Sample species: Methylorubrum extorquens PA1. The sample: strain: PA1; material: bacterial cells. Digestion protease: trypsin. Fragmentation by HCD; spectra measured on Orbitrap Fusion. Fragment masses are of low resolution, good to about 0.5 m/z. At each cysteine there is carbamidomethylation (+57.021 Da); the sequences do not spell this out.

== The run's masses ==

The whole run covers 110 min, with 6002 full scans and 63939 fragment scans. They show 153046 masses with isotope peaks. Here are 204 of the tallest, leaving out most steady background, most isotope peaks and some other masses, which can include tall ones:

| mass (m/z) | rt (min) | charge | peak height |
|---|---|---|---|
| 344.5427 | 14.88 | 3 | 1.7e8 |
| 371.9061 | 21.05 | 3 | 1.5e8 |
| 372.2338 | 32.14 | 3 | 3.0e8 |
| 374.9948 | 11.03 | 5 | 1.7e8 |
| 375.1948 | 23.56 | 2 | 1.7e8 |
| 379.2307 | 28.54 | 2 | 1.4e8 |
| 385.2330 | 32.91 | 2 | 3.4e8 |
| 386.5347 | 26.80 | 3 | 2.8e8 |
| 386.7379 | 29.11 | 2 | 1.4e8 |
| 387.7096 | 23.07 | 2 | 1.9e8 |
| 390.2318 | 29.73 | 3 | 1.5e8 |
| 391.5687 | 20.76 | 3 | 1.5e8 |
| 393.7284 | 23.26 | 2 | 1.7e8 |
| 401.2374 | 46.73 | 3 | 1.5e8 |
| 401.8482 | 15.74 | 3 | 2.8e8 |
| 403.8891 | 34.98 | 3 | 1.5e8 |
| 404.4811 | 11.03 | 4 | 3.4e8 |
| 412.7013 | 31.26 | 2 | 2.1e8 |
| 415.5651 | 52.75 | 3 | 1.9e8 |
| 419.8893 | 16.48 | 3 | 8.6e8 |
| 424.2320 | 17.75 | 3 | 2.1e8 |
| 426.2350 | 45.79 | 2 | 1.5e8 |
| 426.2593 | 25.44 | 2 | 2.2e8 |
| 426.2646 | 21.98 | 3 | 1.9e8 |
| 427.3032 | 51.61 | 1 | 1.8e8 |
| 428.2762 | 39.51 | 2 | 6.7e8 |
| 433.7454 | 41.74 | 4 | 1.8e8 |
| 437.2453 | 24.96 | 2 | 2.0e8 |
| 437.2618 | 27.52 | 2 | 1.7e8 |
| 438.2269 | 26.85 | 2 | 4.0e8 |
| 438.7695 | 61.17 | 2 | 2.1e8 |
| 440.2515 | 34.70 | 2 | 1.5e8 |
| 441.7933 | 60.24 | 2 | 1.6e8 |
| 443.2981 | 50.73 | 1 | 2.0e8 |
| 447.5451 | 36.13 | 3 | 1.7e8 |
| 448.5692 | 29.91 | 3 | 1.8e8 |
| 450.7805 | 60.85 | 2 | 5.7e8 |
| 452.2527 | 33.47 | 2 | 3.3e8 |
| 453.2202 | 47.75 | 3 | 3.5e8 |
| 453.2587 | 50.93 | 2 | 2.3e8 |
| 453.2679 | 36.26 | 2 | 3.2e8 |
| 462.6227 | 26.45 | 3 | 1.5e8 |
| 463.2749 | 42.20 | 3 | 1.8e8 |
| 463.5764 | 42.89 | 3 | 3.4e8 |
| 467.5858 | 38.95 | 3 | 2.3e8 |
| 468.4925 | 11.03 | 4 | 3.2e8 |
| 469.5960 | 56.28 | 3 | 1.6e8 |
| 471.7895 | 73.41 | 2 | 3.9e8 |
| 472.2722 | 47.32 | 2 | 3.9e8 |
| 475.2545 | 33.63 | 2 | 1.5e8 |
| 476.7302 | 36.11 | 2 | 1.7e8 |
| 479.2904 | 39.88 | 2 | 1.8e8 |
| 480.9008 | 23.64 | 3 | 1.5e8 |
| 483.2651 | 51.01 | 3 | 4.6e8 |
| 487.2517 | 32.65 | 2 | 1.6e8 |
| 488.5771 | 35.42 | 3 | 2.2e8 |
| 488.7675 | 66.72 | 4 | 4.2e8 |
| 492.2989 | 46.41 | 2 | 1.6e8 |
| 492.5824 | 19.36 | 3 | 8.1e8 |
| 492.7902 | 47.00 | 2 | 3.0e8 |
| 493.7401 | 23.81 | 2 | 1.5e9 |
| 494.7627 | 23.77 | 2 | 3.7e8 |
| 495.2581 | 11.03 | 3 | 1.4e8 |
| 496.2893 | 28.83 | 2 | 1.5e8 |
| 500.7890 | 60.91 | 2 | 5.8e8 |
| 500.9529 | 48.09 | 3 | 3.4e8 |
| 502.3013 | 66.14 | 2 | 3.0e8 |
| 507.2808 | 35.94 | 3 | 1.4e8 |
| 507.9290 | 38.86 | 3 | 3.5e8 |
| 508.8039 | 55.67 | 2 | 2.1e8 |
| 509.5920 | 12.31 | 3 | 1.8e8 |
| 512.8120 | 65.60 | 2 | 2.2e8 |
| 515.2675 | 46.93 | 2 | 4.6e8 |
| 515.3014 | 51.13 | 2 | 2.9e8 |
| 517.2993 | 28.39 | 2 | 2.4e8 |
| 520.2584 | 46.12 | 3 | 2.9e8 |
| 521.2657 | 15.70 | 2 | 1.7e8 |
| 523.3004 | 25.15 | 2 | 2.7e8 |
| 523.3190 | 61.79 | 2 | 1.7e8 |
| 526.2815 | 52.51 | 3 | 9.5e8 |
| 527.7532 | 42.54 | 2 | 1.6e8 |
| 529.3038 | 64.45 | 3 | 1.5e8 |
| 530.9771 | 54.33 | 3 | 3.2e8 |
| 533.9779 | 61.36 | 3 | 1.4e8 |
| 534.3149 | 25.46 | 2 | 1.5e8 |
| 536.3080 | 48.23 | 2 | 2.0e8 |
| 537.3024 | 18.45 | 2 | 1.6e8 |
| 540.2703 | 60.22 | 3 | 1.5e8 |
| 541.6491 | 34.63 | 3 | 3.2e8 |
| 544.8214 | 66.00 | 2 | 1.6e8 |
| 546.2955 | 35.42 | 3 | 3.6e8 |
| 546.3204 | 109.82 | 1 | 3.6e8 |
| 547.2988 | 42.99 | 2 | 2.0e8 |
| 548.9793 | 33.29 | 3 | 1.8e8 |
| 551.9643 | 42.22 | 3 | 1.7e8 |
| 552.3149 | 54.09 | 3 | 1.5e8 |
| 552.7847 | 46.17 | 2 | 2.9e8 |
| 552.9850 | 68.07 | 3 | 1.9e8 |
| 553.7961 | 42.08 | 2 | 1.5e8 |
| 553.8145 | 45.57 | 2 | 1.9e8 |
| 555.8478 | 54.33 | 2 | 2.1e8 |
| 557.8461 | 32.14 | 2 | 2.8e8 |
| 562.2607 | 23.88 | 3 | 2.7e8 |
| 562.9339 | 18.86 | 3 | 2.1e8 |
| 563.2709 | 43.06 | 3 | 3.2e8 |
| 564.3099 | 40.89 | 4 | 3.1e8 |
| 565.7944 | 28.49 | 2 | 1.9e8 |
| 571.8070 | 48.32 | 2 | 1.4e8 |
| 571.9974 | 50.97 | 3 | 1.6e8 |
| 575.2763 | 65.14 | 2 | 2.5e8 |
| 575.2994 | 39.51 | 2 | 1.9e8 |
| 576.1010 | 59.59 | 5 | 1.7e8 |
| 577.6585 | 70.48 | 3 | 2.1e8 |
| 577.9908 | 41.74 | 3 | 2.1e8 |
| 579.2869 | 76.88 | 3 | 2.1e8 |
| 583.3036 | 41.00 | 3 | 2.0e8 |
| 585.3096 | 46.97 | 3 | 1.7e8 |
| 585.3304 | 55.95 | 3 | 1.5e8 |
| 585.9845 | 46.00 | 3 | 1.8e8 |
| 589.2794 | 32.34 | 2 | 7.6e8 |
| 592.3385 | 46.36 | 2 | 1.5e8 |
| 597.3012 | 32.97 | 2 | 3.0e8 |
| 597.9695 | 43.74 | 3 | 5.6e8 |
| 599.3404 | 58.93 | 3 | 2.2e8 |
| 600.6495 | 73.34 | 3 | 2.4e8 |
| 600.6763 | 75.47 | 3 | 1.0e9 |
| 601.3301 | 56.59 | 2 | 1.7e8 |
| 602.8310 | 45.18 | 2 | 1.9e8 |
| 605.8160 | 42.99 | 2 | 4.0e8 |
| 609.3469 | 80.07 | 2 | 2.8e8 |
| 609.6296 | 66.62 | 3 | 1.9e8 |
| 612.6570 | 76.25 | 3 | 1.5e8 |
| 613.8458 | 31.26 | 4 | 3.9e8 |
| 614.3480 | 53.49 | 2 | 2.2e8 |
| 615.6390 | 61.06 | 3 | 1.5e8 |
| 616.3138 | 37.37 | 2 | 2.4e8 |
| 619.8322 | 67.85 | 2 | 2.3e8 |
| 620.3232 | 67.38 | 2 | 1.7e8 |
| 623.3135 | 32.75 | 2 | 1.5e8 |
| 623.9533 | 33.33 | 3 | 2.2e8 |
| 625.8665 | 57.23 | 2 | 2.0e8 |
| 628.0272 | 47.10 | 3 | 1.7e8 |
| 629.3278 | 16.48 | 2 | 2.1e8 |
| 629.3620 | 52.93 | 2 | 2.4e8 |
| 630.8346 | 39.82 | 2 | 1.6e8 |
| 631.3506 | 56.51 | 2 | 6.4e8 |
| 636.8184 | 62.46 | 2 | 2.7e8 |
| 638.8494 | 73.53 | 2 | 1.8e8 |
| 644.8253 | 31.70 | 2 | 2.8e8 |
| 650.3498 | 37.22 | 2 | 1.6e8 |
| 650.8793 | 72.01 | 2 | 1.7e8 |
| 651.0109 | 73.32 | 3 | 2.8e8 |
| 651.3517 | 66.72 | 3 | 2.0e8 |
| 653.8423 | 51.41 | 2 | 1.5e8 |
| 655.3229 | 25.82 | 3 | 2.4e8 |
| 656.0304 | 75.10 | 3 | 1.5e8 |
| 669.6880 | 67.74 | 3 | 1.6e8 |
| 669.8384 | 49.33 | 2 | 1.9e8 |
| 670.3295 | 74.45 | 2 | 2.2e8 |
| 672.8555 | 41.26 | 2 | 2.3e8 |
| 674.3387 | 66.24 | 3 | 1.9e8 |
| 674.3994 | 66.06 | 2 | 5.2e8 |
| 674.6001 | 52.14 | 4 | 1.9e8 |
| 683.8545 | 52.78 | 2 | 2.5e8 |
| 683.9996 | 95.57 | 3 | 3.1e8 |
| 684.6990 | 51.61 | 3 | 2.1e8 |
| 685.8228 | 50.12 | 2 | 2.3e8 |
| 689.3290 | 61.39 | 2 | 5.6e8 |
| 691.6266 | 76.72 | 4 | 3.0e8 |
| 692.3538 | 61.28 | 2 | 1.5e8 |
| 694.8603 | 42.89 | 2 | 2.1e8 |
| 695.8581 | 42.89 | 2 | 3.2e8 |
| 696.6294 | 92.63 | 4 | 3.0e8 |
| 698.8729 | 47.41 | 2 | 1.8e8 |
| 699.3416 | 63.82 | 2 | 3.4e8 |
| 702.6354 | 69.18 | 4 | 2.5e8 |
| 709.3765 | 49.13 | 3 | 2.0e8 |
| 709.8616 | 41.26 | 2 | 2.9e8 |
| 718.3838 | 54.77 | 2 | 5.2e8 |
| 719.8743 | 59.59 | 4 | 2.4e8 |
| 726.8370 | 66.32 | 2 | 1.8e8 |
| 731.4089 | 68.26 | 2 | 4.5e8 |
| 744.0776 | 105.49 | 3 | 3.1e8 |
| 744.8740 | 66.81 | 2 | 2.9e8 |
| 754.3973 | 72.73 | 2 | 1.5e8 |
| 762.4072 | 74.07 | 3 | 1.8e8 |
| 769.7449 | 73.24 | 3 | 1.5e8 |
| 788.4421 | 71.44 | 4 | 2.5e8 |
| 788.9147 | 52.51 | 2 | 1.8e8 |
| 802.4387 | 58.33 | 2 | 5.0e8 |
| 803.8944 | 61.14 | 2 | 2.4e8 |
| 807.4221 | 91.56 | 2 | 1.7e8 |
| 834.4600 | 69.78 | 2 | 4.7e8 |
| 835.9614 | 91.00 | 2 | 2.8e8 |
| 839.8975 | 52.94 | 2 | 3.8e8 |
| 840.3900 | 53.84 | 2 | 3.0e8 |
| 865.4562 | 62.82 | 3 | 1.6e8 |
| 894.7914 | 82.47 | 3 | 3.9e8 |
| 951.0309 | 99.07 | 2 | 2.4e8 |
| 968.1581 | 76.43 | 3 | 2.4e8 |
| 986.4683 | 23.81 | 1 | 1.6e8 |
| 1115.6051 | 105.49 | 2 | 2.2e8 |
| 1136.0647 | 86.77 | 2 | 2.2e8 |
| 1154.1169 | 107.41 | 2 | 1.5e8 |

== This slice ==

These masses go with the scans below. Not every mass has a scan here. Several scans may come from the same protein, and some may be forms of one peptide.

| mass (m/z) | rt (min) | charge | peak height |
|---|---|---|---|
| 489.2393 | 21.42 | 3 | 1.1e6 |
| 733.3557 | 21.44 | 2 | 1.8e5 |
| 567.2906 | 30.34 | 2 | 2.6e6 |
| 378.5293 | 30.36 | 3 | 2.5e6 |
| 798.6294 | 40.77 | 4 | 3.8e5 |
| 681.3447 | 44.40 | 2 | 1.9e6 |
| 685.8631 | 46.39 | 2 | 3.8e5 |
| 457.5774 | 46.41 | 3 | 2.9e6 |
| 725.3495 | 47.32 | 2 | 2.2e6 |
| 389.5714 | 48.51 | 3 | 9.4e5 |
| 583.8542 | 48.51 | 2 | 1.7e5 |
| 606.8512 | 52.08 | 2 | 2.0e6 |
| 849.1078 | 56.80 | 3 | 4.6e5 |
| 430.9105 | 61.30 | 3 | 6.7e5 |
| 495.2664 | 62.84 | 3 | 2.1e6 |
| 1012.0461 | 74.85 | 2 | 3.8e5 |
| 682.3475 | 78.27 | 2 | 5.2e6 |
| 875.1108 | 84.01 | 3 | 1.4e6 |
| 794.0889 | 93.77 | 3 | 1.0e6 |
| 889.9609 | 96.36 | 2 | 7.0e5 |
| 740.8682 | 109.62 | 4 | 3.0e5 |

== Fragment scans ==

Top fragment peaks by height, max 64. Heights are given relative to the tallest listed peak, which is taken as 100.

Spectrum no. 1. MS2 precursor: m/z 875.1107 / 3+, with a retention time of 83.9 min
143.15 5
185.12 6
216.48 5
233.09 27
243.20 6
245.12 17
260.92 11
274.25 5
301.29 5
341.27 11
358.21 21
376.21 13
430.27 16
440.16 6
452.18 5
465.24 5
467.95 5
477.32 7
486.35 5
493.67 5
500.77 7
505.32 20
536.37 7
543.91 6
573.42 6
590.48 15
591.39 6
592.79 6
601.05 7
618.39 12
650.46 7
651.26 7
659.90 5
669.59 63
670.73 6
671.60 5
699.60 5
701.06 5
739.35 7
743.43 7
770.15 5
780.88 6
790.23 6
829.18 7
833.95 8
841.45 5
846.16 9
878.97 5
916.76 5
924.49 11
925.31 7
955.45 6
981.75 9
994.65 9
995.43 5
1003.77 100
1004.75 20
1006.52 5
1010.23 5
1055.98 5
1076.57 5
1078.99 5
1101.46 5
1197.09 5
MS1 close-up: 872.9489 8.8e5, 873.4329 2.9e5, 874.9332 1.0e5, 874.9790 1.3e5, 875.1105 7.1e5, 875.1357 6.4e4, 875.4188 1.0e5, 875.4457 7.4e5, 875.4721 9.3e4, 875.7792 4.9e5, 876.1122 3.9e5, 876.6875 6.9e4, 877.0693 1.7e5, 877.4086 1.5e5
Fragment matches: 601.05 -> y12²⁺, 650.46 -> y13²⁺ +V, 1003.77 -> y20²⁺, 669.59 -> y20³⁺, 376.21 -> b3 +FID, 505.32 -> b4 +E, 618.39 -> b5 +L, 245.12 -> y2-NH3, 243.20 -> b2-H2O, 233.09 -> a2, 590.48 -> a5, 358.21 -> b3-H2O or b6²⁺, 994.65 -> y20-H2O²⁺ or b9-NH3
First choice: FIDELPPQAVDVVEAPAHFSAGASR (confidence 0.99)

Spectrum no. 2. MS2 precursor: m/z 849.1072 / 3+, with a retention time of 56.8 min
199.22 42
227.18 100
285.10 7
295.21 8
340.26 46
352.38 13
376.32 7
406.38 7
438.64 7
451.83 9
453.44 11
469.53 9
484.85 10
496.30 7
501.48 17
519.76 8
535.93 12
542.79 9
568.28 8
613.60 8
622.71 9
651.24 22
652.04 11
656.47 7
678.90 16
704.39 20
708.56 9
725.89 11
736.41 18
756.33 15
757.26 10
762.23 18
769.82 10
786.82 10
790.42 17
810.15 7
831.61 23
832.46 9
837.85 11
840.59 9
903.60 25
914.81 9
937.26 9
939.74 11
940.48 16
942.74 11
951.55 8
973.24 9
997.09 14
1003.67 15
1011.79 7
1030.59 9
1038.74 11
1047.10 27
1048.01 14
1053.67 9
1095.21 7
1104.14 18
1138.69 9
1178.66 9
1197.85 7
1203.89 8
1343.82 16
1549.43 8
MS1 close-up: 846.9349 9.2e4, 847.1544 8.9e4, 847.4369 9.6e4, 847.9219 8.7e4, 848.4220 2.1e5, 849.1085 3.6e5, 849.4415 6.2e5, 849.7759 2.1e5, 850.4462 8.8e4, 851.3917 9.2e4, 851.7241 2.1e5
Fragment matches: none made
First choice: unidentified

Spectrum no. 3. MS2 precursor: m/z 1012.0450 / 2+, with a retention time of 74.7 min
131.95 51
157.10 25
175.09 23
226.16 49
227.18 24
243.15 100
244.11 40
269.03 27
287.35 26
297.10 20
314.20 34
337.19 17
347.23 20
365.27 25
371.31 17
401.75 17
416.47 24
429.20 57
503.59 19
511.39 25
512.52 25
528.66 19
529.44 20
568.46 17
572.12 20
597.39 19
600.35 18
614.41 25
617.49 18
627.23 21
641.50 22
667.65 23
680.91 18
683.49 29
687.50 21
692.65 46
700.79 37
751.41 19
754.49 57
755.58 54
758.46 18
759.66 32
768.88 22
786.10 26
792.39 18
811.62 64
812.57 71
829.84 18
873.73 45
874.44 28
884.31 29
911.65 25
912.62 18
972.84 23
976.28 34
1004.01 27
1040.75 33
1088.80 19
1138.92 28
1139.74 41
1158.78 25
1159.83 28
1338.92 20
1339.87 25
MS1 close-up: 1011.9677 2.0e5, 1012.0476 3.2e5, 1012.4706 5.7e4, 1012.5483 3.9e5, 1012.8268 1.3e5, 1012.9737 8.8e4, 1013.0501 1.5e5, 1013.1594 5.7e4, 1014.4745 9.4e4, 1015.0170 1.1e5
Fragment matches: 175.09 -> y1 +R, 503.59 -> y5, 600.35 -> y6 +P, 754.49 -> y8 +PG, 811.62 -> y9 +G, 1138.92 -> y12 +VEV, 1338.92 -> y14 +TV, 812.57 -> y17²⁺ +EGV, 287.35 -> b4, 529.44 -> b6 +LE, 157.10 -> y1-H2O, 371.31 -> y3-H2O, 269.03 -> b4-H2O, 511.39 -> b6-H2O, 568.46 -> b7-H2O, 758.46 -> a9
First choice: SAGALEGVTVVEVGPGPGGLTR (confidence 0.99)

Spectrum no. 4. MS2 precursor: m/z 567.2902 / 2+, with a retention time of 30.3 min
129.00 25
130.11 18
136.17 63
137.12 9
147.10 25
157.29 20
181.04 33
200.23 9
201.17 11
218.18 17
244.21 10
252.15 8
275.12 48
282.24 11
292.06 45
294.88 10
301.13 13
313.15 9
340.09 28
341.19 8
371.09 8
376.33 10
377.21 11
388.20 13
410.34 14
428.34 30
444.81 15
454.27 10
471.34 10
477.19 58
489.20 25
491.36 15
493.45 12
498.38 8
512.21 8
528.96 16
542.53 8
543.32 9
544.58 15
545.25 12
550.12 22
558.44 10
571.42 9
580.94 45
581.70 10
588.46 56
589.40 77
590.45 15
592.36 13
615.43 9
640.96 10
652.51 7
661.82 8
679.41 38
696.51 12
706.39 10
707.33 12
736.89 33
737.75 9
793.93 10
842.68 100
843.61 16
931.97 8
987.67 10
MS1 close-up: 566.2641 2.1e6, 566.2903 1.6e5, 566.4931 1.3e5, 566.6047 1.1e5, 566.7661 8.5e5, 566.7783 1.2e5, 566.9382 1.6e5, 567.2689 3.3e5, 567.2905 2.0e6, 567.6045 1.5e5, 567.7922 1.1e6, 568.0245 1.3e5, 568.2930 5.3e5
Fragment matches: 147.10 -> y1 +K, 218.18 -> y2 +A, 428.34 -> y4 +PL, 542.53 -> y5 +N, 679.41 -> y6 +H, 842.68 -> y7 +Y, 292.06 -> b2 +YQ, 592.36 -> b4 +YH, 706.39 -> b5 +N, 200.23 -> y2-H2O, 201.17 -> y2-NH3, 313.15 -> y3-H2O, 275.12 -> b2-NH3, 558.44 -> precursor-H2O²⁺, 843.61 -> y7+i
First choice: YQYHNPLAK (confidence 0.99)

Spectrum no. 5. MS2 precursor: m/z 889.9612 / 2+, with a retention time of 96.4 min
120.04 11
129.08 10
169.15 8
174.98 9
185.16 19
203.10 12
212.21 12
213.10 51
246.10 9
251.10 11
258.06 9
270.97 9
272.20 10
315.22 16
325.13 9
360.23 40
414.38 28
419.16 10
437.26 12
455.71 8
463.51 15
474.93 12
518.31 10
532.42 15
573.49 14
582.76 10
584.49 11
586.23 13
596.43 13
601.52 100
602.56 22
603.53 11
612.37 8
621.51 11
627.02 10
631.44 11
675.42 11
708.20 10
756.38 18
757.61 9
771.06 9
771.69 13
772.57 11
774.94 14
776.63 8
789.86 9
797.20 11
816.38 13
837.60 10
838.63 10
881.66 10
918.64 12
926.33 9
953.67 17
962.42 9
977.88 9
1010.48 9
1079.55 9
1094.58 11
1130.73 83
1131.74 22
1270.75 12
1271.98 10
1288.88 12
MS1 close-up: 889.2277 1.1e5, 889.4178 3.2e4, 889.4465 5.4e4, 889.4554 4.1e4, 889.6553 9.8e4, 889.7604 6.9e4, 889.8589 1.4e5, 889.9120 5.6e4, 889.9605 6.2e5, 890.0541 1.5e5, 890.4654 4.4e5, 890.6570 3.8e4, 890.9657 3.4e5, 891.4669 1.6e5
Fragment matches: 601.52 -> y5, 771.69 -> y7 +AV, 918.64 -> y8 +F, 1130.73 -> y10 +PD, 1288.88 -> y12 +GT, 213.10 -> b2 +IV, 360.23 -> b3 +F, 1079.55 -> b10, 272.20 -> y2-H2O, 584.49 -> y5-NH3, 1270.75 -> y12-H2O, 631.44 -> b6-H2O, 185.16 -> a2, 463.51 -> a4, 621.51 -> a6, 120.04 -> immonium F, 602.56 -> y5+i, 1131.74 -> y10+i
First choice: IVFMGTPDFAVPTLDR (confidence 0.99)

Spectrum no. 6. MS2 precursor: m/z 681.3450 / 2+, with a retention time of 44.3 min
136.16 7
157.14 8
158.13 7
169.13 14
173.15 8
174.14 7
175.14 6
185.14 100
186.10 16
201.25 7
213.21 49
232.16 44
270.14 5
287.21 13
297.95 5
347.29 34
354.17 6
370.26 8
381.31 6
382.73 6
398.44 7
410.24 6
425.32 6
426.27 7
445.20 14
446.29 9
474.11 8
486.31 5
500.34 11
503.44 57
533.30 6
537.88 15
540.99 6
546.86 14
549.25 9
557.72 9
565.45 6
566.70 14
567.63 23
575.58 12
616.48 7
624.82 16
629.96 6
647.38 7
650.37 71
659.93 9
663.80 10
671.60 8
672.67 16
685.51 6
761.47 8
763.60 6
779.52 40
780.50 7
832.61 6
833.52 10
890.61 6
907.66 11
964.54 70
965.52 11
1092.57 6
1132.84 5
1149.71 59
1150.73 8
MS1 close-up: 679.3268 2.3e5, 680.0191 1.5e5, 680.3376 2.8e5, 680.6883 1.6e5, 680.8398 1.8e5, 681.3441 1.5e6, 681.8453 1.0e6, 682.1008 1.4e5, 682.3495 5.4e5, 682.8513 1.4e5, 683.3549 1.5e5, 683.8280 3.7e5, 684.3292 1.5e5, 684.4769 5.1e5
Fragment matches: 232.16 -> y2 +GR, 347.29 -> y3 +D, 503.44 -> y5 +GV, 650.37 -> y6 +F, 779.52 -> y7 +E, 907.66 -> y8 +Q, 964.54 -> y9 +G, 1092.57 -> y10 +Q, 546.86 -> y10²⁺, 1149.71 -> y11 +G, 575.58 -> y11²⁺, 624.82 -> y12²⁺ +V, 213.21 -> b2 +LV, 270.14 -> b3 +G, 398.44 -> b4 +Q, 157.14 -> y1-H2O, 486.31 -> y5-NH3, 761.47 -> y7-H2O, 890.61 -> y8-NH3, 537.88 -> y10-H2O²⁺, 381.31 -> b4-NH3, 565.45 -> b6-H2O, 185.14 -> a2, 370.26 -> a4, 672.67 -> precursor-H2O²⁺, 780.50 -> y7+i, 965.52 -> y9+i, 1150.73 -> y11+i
First choice: LVGQGQEFGVDGR (confidence 0.99)

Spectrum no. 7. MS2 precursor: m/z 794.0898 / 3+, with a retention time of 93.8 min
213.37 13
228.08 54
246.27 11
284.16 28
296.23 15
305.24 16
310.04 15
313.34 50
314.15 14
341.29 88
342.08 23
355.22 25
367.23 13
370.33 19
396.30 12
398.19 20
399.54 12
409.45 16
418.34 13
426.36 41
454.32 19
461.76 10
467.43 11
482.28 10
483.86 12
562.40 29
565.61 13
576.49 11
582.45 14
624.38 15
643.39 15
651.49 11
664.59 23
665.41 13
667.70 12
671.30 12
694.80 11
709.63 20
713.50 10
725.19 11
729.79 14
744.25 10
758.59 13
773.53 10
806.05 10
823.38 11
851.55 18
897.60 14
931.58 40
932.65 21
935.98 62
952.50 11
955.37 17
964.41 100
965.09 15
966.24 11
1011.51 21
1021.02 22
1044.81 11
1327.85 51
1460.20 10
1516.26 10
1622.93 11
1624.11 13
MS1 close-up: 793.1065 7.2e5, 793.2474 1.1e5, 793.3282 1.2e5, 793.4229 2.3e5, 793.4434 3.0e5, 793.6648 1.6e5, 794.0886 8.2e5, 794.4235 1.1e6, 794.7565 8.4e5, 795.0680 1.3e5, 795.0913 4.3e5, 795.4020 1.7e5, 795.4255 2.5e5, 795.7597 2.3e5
Fragment matches: 305.24 -> y3 +GTK, 418.34 -> y4 +I, 773.53 -> y7 +FHA, 931.58 -> y9 +GT, 1327.85 -> y12 +PWL, 664.59 -> y12²⁺, 729.79 -> y13²⁺ +M, 758.59 -> y14²⁺ +G, 823.38 -> y15²⁺ +E, 851.55 -> y16²⁺ +G, 624.38 -> y18³⁺ +PA, 964.41 -> y19²⁺ +G, 643.39 -> y19³⁺, 228.08 -> b3 +IGG, 341.29 -> b4 +L, 454.32 -> b5 +I, 426.36 -> a5, 651.49 -> a8, 932.65 -> y9+i
First choice: IGGLIGPAGEGMPWLGTFHAIGTK (confidence 0.99)

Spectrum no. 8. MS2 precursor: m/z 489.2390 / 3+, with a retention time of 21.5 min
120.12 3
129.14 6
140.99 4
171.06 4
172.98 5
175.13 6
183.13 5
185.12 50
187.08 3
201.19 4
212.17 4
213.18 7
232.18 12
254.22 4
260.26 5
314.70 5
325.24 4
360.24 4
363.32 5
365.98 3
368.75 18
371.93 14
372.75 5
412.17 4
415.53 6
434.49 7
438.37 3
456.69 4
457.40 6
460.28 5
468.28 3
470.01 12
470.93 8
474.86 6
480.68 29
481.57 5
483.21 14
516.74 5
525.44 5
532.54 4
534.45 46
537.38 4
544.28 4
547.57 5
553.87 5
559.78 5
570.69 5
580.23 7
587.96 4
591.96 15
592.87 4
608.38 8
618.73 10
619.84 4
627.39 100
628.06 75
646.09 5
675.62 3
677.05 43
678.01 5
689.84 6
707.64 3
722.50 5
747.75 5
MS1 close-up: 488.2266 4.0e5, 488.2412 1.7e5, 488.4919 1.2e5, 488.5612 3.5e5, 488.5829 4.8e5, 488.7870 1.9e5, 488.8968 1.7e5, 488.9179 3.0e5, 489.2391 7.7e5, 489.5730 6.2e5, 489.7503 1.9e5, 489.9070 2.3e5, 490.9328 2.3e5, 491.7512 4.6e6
Fragment matches: 175.13 -> y1 +R, 232.18 -> y2 +G, 580.23 -> y5 +ANY, 368.75 -> y6²⁺ +R, 470.01 -> y8²⁺ +SD, 534.45 -> y9²⁺ +E, 591.96 -> y10²⁺ +D, 627.39 -> y11²⁺ +A, 677.05 -> y12²⁺ +V, 213.18 -> b2 +IV, 185.12 -> a2, 618.73 -> y11-H2O²⁺ or y11-NH3²⁺, 483.21 -> precursor-H2O³⁺
First choice: IVADESDRANYGR (confidence 0.99)

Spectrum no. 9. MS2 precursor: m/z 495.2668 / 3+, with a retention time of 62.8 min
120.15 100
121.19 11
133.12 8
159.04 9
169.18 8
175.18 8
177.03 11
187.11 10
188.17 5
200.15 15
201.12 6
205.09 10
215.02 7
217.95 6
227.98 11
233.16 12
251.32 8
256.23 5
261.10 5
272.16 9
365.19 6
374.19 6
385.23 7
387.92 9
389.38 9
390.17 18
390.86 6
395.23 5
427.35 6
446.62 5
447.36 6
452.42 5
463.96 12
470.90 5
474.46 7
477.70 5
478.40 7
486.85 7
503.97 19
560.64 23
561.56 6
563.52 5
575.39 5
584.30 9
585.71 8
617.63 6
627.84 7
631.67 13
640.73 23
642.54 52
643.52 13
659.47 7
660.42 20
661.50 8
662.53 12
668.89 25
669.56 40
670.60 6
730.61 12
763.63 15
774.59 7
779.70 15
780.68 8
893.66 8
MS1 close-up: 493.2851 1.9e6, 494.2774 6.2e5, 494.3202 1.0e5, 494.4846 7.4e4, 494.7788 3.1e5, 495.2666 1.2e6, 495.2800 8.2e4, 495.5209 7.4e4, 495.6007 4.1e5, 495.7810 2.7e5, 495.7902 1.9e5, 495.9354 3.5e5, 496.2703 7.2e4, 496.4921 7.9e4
Fragment matches: 175.18 -> y1 +R, 272.16 -> y2 +P, 385.23 -> y3 +L, 585.71 -> y5 +SL, 642.54 -> y6 +G, 779.70 -> y7 +H, 390.17 -> y7²⁺, 503.97 -> y9²⁺ +NL, 560.64 -> y10²⁺ +L, 640.73 -> y11²⁺ +C, 668.89 -> y12²⁺ +G, 205.09 -> b2 +FG, 365.19 -> b3 +C, 478.40 -> b4 +L, 631.67 -> y11-H2O²⁺, 187.11 -> b2-H2O, 575.39 -> b5-NH3, 120.15 -> immonium F, 643.52 -> y6+i, 780.68 -> y7+i
First choice: FGCLNLHGSLLPR (confidence 0.99)

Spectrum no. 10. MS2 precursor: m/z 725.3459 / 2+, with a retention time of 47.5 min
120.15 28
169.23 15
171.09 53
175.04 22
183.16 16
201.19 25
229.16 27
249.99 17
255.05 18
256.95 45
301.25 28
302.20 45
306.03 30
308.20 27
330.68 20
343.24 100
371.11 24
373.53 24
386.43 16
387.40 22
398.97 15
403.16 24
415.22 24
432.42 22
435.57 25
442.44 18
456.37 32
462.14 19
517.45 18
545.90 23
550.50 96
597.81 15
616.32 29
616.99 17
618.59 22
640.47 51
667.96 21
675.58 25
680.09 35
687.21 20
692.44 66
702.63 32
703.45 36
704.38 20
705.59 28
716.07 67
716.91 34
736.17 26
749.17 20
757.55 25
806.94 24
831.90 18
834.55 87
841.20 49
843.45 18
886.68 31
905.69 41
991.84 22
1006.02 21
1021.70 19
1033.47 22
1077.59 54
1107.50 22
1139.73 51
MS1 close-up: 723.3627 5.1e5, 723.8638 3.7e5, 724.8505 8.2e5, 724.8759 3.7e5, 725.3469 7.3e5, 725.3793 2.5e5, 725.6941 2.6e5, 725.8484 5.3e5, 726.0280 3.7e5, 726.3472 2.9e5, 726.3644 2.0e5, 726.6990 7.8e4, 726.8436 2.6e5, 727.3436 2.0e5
Fragment matches: 175.04 -> y1 +R, 306.03 -> y2 +M, 462.14 -> y4 +GV, 618.59 -> y6 +GV, 705.59 -> y7 +S, 834.55 -> y8 +E, 905.69 -> y9 +A, 1077.59 -> y11 +GD, 640.47 -> y13²⁺ +MA, 171.09 -> b2 +AV, 302.20 -> b3 +M, 616.32 -> b7, 387.40 -> y3-H2O, 517.45 -> a6, 716.07 -> precursor-H2O²⁺
First choice: AVMAGDAESGVGVMR (confidence 0.99)

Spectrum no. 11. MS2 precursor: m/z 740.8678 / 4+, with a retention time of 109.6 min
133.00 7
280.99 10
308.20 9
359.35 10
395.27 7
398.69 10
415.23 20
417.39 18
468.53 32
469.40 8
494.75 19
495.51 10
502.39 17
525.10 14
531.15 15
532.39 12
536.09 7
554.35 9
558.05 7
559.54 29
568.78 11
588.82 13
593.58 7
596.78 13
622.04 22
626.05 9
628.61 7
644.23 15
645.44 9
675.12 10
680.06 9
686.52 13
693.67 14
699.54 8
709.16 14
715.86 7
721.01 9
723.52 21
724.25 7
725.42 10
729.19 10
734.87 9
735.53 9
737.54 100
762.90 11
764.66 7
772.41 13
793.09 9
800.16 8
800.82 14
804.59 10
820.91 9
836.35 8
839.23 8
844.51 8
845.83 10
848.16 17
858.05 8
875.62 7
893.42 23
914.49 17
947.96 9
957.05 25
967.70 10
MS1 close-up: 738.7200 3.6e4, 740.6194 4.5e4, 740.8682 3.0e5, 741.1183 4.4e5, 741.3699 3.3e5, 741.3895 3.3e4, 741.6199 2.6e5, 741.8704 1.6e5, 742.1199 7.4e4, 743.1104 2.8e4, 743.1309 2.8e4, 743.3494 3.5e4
Fragment matches: none made
First choice: unidentified

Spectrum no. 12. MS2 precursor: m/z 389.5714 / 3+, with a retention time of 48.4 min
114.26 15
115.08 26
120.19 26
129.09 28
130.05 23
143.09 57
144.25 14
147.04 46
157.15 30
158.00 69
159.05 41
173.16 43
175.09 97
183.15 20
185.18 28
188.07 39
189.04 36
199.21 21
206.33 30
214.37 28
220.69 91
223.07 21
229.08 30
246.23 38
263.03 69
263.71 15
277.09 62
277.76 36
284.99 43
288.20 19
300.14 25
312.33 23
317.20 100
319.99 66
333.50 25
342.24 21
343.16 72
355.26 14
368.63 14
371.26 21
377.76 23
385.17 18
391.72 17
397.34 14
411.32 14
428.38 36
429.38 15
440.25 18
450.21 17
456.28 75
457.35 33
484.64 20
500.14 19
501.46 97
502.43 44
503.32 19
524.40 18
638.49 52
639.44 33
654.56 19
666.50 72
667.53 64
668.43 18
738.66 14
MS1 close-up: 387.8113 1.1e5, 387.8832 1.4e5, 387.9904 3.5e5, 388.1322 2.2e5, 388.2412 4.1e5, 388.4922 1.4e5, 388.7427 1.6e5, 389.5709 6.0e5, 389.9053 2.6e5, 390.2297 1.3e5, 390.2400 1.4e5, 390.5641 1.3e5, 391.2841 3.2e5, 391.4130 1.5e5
Fragment matches: 175.09 -> y1 +R, 246.23 -> y2 +A, 317.20 -> y3 +A, 501.46 -> y5 +LA, 343.16 -> b3 +ADR, 456.28 -> b4 +I, 277.09 -> b5²⁺ +P, 666.50 -> b6 +L, 157.15 -> y1-H2O, 300.14 -> y3-NH3, 371.26 -> y4-NH3, 502.43 -> y5+i
First choice: ADRIPLLAAAR (confidence 0.99)

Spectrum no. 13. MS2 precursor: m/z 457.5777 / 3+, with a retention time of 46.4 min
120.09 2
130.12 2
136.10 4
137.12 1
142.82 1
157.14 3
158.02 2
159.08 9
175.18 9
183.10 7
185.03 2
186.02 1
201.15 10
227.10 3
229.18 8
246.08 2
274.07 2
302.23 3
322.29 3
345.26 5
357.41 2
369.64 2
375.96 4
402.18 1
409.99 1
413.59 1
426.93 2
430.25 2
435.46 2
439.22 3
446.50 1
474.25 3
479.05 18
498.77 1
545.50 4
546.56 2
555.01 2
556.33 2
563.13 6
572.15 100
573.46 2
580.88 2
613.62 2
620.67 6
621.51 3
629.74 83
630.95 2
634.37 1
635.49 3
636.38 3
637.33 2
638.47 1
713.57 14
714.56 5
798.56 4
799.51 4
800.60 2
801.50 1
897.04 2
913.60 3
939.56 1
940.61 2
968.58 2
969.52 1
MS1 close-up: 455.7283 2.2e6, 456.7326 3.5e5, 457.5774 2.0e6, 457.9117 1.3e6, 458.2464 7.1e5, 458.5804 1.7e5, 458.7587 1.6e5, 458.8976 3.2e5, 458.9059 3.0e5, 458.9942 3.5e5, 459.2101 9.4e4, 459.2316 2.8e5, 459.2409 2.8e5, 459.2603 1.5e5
Fragment matches: 175.18 -> y1 +R, 246.08 -> y2 +A, 345.26 -> y3 +V, 545.50 -> y5 +AE, 713.57 -> y7 +PA, 357.41 -> y7²⁺, 479.05 -> y9²⁺ +SR, 572.15 -> y10²⁺ +W, 629.74 -> y11²⁺ +D, 229.18 -> b2 +ID, 157.14 -> y1-H2O, 201.15 -> a2, 159.08 -> immonium W, 546.56 -> y5+i, 714.56 -> y7+i
First choice: IDWSRPAAEVAR (confidence 0.99)

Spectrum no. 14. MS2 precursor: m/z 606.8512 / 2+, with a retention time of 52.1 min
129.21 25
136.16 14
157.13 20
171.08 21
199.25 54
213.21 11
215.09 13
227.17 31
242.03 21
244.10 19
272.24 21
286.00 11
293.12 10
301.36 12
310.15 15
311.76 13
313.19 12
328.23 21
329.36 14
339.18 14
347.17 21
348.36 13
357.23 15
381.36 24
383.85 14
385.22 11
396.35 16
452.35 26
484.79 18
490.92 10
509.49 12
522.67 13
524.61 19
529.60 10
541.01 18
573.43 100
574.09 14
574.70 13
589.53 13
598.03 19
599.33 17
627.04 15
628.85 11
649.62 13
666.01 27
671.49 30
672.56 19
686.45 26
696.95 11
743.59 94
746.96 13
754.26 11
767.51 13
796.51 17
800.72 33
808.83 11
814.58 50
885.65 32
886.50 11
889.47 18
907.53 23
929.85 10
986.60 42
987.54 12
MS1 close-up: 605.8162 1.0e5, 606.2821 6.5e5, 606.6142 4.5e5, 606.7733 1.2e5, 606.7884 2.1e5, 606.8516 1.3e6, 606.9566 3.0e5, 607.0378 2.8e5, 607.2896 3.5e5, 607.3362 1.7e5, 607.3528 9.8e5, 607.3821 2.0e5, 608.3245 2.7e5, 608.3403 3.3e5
Fragment matches: 347.17 -> y3 +TAR, 573.43 -> y5 +PE, 686.45 -> y6 +L, 743.59 -> y7 +G, 814.58 -> y8 +A, 885.65 -> y9 +A, 986.60 -> y10 +T, 227.17 -> b2 +LL, 328.23 -> b3 +T, 157.13 -> y1-H2O, 796.51 -> y8-H2O, 310.15 -> b3-H2O, 381.36 -> b4-H2O, 452.35 -> b5-H2O, 199.25 -> a2, 598.03 -> precursor-H2O²⁺, 886.50 -> y9+i, 987.54 -> y10+i
First choice: LLTAAGLPETAR (confidence 0.99)

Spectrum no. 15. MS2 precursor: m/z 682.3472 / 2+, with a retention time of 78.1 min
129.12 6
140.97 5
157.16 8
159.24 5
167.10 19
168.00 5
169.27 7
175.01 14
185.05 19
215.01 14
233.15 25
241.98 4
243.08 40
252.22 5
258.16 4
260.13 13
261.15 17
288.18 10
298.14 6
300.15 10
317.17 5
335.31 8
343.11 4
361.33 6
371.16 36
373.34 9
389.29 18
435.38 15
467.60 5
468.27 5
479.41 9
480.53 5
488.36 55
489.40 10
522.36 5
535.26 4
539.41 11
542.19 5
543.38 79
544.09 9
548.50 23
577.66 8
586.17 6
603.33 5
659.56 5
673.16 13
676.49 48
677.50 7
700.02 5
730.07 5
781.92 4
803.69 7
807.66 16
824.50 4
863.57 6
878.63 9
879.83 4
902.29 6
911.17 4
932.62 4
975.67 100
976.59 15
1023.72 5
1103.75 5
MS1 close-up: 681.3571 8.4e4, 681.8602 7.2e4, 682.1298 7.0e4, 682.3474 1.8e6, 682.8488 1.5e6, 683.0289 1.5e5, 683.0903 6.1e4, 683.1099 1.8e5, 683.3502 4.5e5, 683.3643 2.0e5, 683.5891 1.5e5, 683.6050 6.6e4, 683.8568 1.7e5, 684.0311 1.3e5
Fragment matches: 288.18 -> y2 +LR, 435.38 -> y3 +F, 548.50 -> y4 +I, 676.49 -> y5 +Q, 807.66 -> y6 +M, 878.63 -> y7 +A, 975.67 -> y8 +P, 488.36 -> y8²⁺, 1103.75 -> y9 +Q, 261.15 -> b2 +EM, 389.29 -> b3 +Q, 157.16 -> y1-H2O, 659.56 -> y5-NH3, 243.08 -> b2-H2O, 371.16 -> b3-H2O, 468.27 -> b4-H2O, 539.41 -> b5-H2O, 233.15 -> a2, 361.33 -> a3, 677.50 -> y5+i, 976.59 -> y8+i
First choice: EMQPAMQIFLR (confidence 0.99)

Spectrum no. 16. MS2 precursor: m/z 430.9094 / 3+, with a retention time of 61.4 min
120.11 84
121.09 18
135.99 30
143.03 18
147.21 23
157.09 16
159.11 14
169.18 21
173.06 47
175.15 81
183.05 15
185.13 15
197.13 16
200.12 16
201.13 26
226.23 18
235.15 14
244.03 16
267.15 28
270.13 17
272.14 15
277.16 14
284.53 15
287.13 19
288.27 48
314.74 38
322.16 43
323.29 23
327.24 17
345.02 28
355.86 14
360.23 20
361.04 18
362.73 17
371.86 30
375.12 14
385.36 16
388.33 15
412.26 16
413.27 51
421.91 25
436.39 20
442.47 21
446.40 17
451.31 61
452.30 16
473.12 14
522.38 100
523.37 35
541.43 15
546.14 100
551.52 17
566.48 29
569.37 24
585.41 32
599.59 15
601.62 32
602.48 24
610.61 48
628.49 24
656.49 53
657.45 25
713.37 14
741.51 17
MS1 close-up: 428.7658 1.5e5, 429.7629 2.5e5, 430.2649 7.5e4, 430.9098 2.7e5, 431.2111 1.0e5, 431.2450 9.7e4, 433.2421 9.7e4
Fragment matches: 175.15 -> y1 +R, 288.27 -> y2 +L, 451.31 -> y3 +Y, 522.38 -> y4 +A, 546.14 -> y9²⁺, 610.61 -> y10²⁺ +E, 201.13 -> b2 +AE, 585.41 -> b5 +IRD, 656.49 -> b6 +A, 385.36 -> b7²⁺ +L, 173.06 -> a2, 523.37 -> y4+i, 657.45 -> b6+i
First choice: AEIRDALAYLR (confidence 0.99)

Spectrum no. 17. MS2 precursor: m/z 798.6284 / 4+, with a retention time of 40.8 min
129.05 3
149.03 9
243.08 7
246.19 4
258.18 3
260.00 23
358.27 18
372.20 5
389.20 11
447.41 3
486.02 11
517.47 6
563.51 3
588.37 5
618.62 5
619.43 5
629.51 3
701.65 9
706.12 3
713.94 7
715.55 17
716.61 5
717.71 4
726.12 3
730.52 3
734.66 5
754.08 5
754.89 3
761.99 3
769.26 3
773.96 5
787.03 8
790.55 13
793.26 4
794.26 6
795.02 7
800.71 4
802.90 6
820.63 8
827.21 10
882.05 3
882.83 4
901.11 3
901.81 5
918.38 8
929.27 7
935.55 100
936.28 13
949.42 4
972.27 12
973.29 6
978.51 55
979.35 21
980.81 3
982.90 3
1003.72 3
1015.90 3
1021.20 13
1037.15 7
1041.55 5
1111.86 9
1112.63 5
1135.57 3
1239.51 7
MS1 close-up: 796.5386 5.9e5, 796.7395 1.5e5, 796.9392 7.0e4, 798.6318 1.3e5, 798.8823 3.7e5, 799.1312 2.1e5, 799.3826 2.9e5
Fragment matches: 246.19 -> y2 +AR, 517.47 -> y5 +SIA, 715.55 -> y7 +PT, 1041.55 -> y11, 935.55 -> y27³⁺, 978.51 -> y28³⁺ +E, 1021.20 -> y29³⁺ +Q, 260.00 -> b2 +MQ, 389.20 -> b3 +E, 1111.86 -> b20²⁺, 243.08 -> b2-NH3, 372.20 -> b3-NH3, 358.27 -> y7²⁺ or b6²⁺, 486.02 -> y10²⁺ or b4, 716.61 -> y7+i
First choice: MQEPNDAHGAFRPRPSDDEAPSAPTSIAAR (confidence 0.99)

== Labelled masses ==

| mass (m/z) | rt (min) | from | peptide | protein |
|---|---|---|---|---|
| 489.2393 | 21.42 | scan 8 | IVADESDRANYGR | rsmA |
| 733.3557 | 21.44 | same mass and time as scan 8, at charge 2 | IVADESDRANYGR | rsmA |
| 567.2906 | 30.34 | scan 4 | YQYHNPLAK | Uncharacterized protein (A0AAX3WPG5) |
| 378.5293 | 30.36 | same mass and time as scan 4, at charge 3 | YQYHNPLAK | Uncharacterized protein (A0AAX3WPG5) |
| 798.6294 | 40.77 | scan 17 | MQEPNDAHGAFRPRPSDDEAPSAPTSIAAR | DNA 3'-5' helicase (B7KZ31) |
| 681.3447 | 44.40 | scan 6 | LVGQGQEFGVDGR | Glucan biosynthesis protein D (A0AAX3WBR0) |
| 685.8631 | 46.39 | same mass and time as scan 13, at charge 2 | IDWSRPAAEVAR | methionyl-tRNA formyltransferase (A0A1S1P814) |
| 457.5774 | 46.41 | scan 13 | IDWSRPAAEVAR | methionyl-tRNA formyltransferase (A0A1S1P814) |
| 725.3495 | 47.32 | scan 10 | AVMAGDAESGVGVMR | methionyl-tRNA formyltransferase (A0A1S1P814) |
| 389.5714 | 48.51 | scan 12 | ADRIPLLAAAR | DNA 3'-5' helicase (B7KZ31) |
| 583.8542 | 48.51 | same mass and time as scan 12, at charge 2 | ADRIPLLAAAR | DNA 3'-5' helicase (B7KZ31) |
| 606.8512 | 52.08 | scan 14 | LLTAAGLPETAR | rsmA |
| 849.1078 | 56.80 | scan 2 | unassigned | - |
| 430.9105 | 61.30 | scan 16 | AEIRDALAYLR | DNA 3'-5' helicase (B7KZ31) |
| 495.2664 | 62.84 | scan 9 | FGCLNLHGSLLPR | methionyl-tRNA formyltransferase (A0A1S1P814) |
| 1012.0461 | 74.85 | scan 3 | SAGALEGVTVVEVGPGPGGLTR | rsmA |
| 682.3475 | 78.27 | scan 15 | EMQPAMQIFLR | Uncharacterized protein (A0AAX3WPG5) |
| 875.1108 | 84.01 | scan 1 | FIDELPPQAVDVVEAPAHFSAGASR | DNA 3'-5' helicase (B7KZ31) |
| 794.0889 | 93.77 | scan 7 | IGGLIGPAGEGMPWLGTFHAIGTK | DNA 3'-5' helicase (B7KZ31) |
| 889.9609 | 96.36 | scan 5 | IVFMGTPDFAVPTLDR | methionyl-tRNA formyltransferase (A0A1S1P814) |
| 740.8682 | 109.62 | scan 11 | unassigned | - |

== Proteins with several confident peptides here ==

- Scans 1, 7, 12, 16 and 17: 5 peptides of DNA 3'-5' helicase (Mchl_0367, B7KZ31, Methylorubrum extorquens). These scans cover residues 2-31, 111-134, 426-436, 472-482 and 664-688 of its 795 residues.
- Scans 3, 8 and 14: 3 peptides of Ribosomal RNA small subunit methyltransferase A (rsmA, B7KYJ2, Methylorubrum extorquens). These scans cover residues 46-67, 169-181 and 259-270 of its 296 residues.
- Scans 4 and 15: 2 peptides of Uncharacterized protein (KEC54_12935, A0AAX3WPG5, Methylorubrum extorquens). These scans cover residues 84-92 and 190-200 of its 221 residues.
- Scans 5, 9, 10 and 13: 4 peptides of methionyl-tRNA formyltransferase (BK022_07215, A0A1S1P814, Methylorubrum extorquens). These scans cover residues 3-18, 101-113, 123-137 and 211-222 of its 297 residues.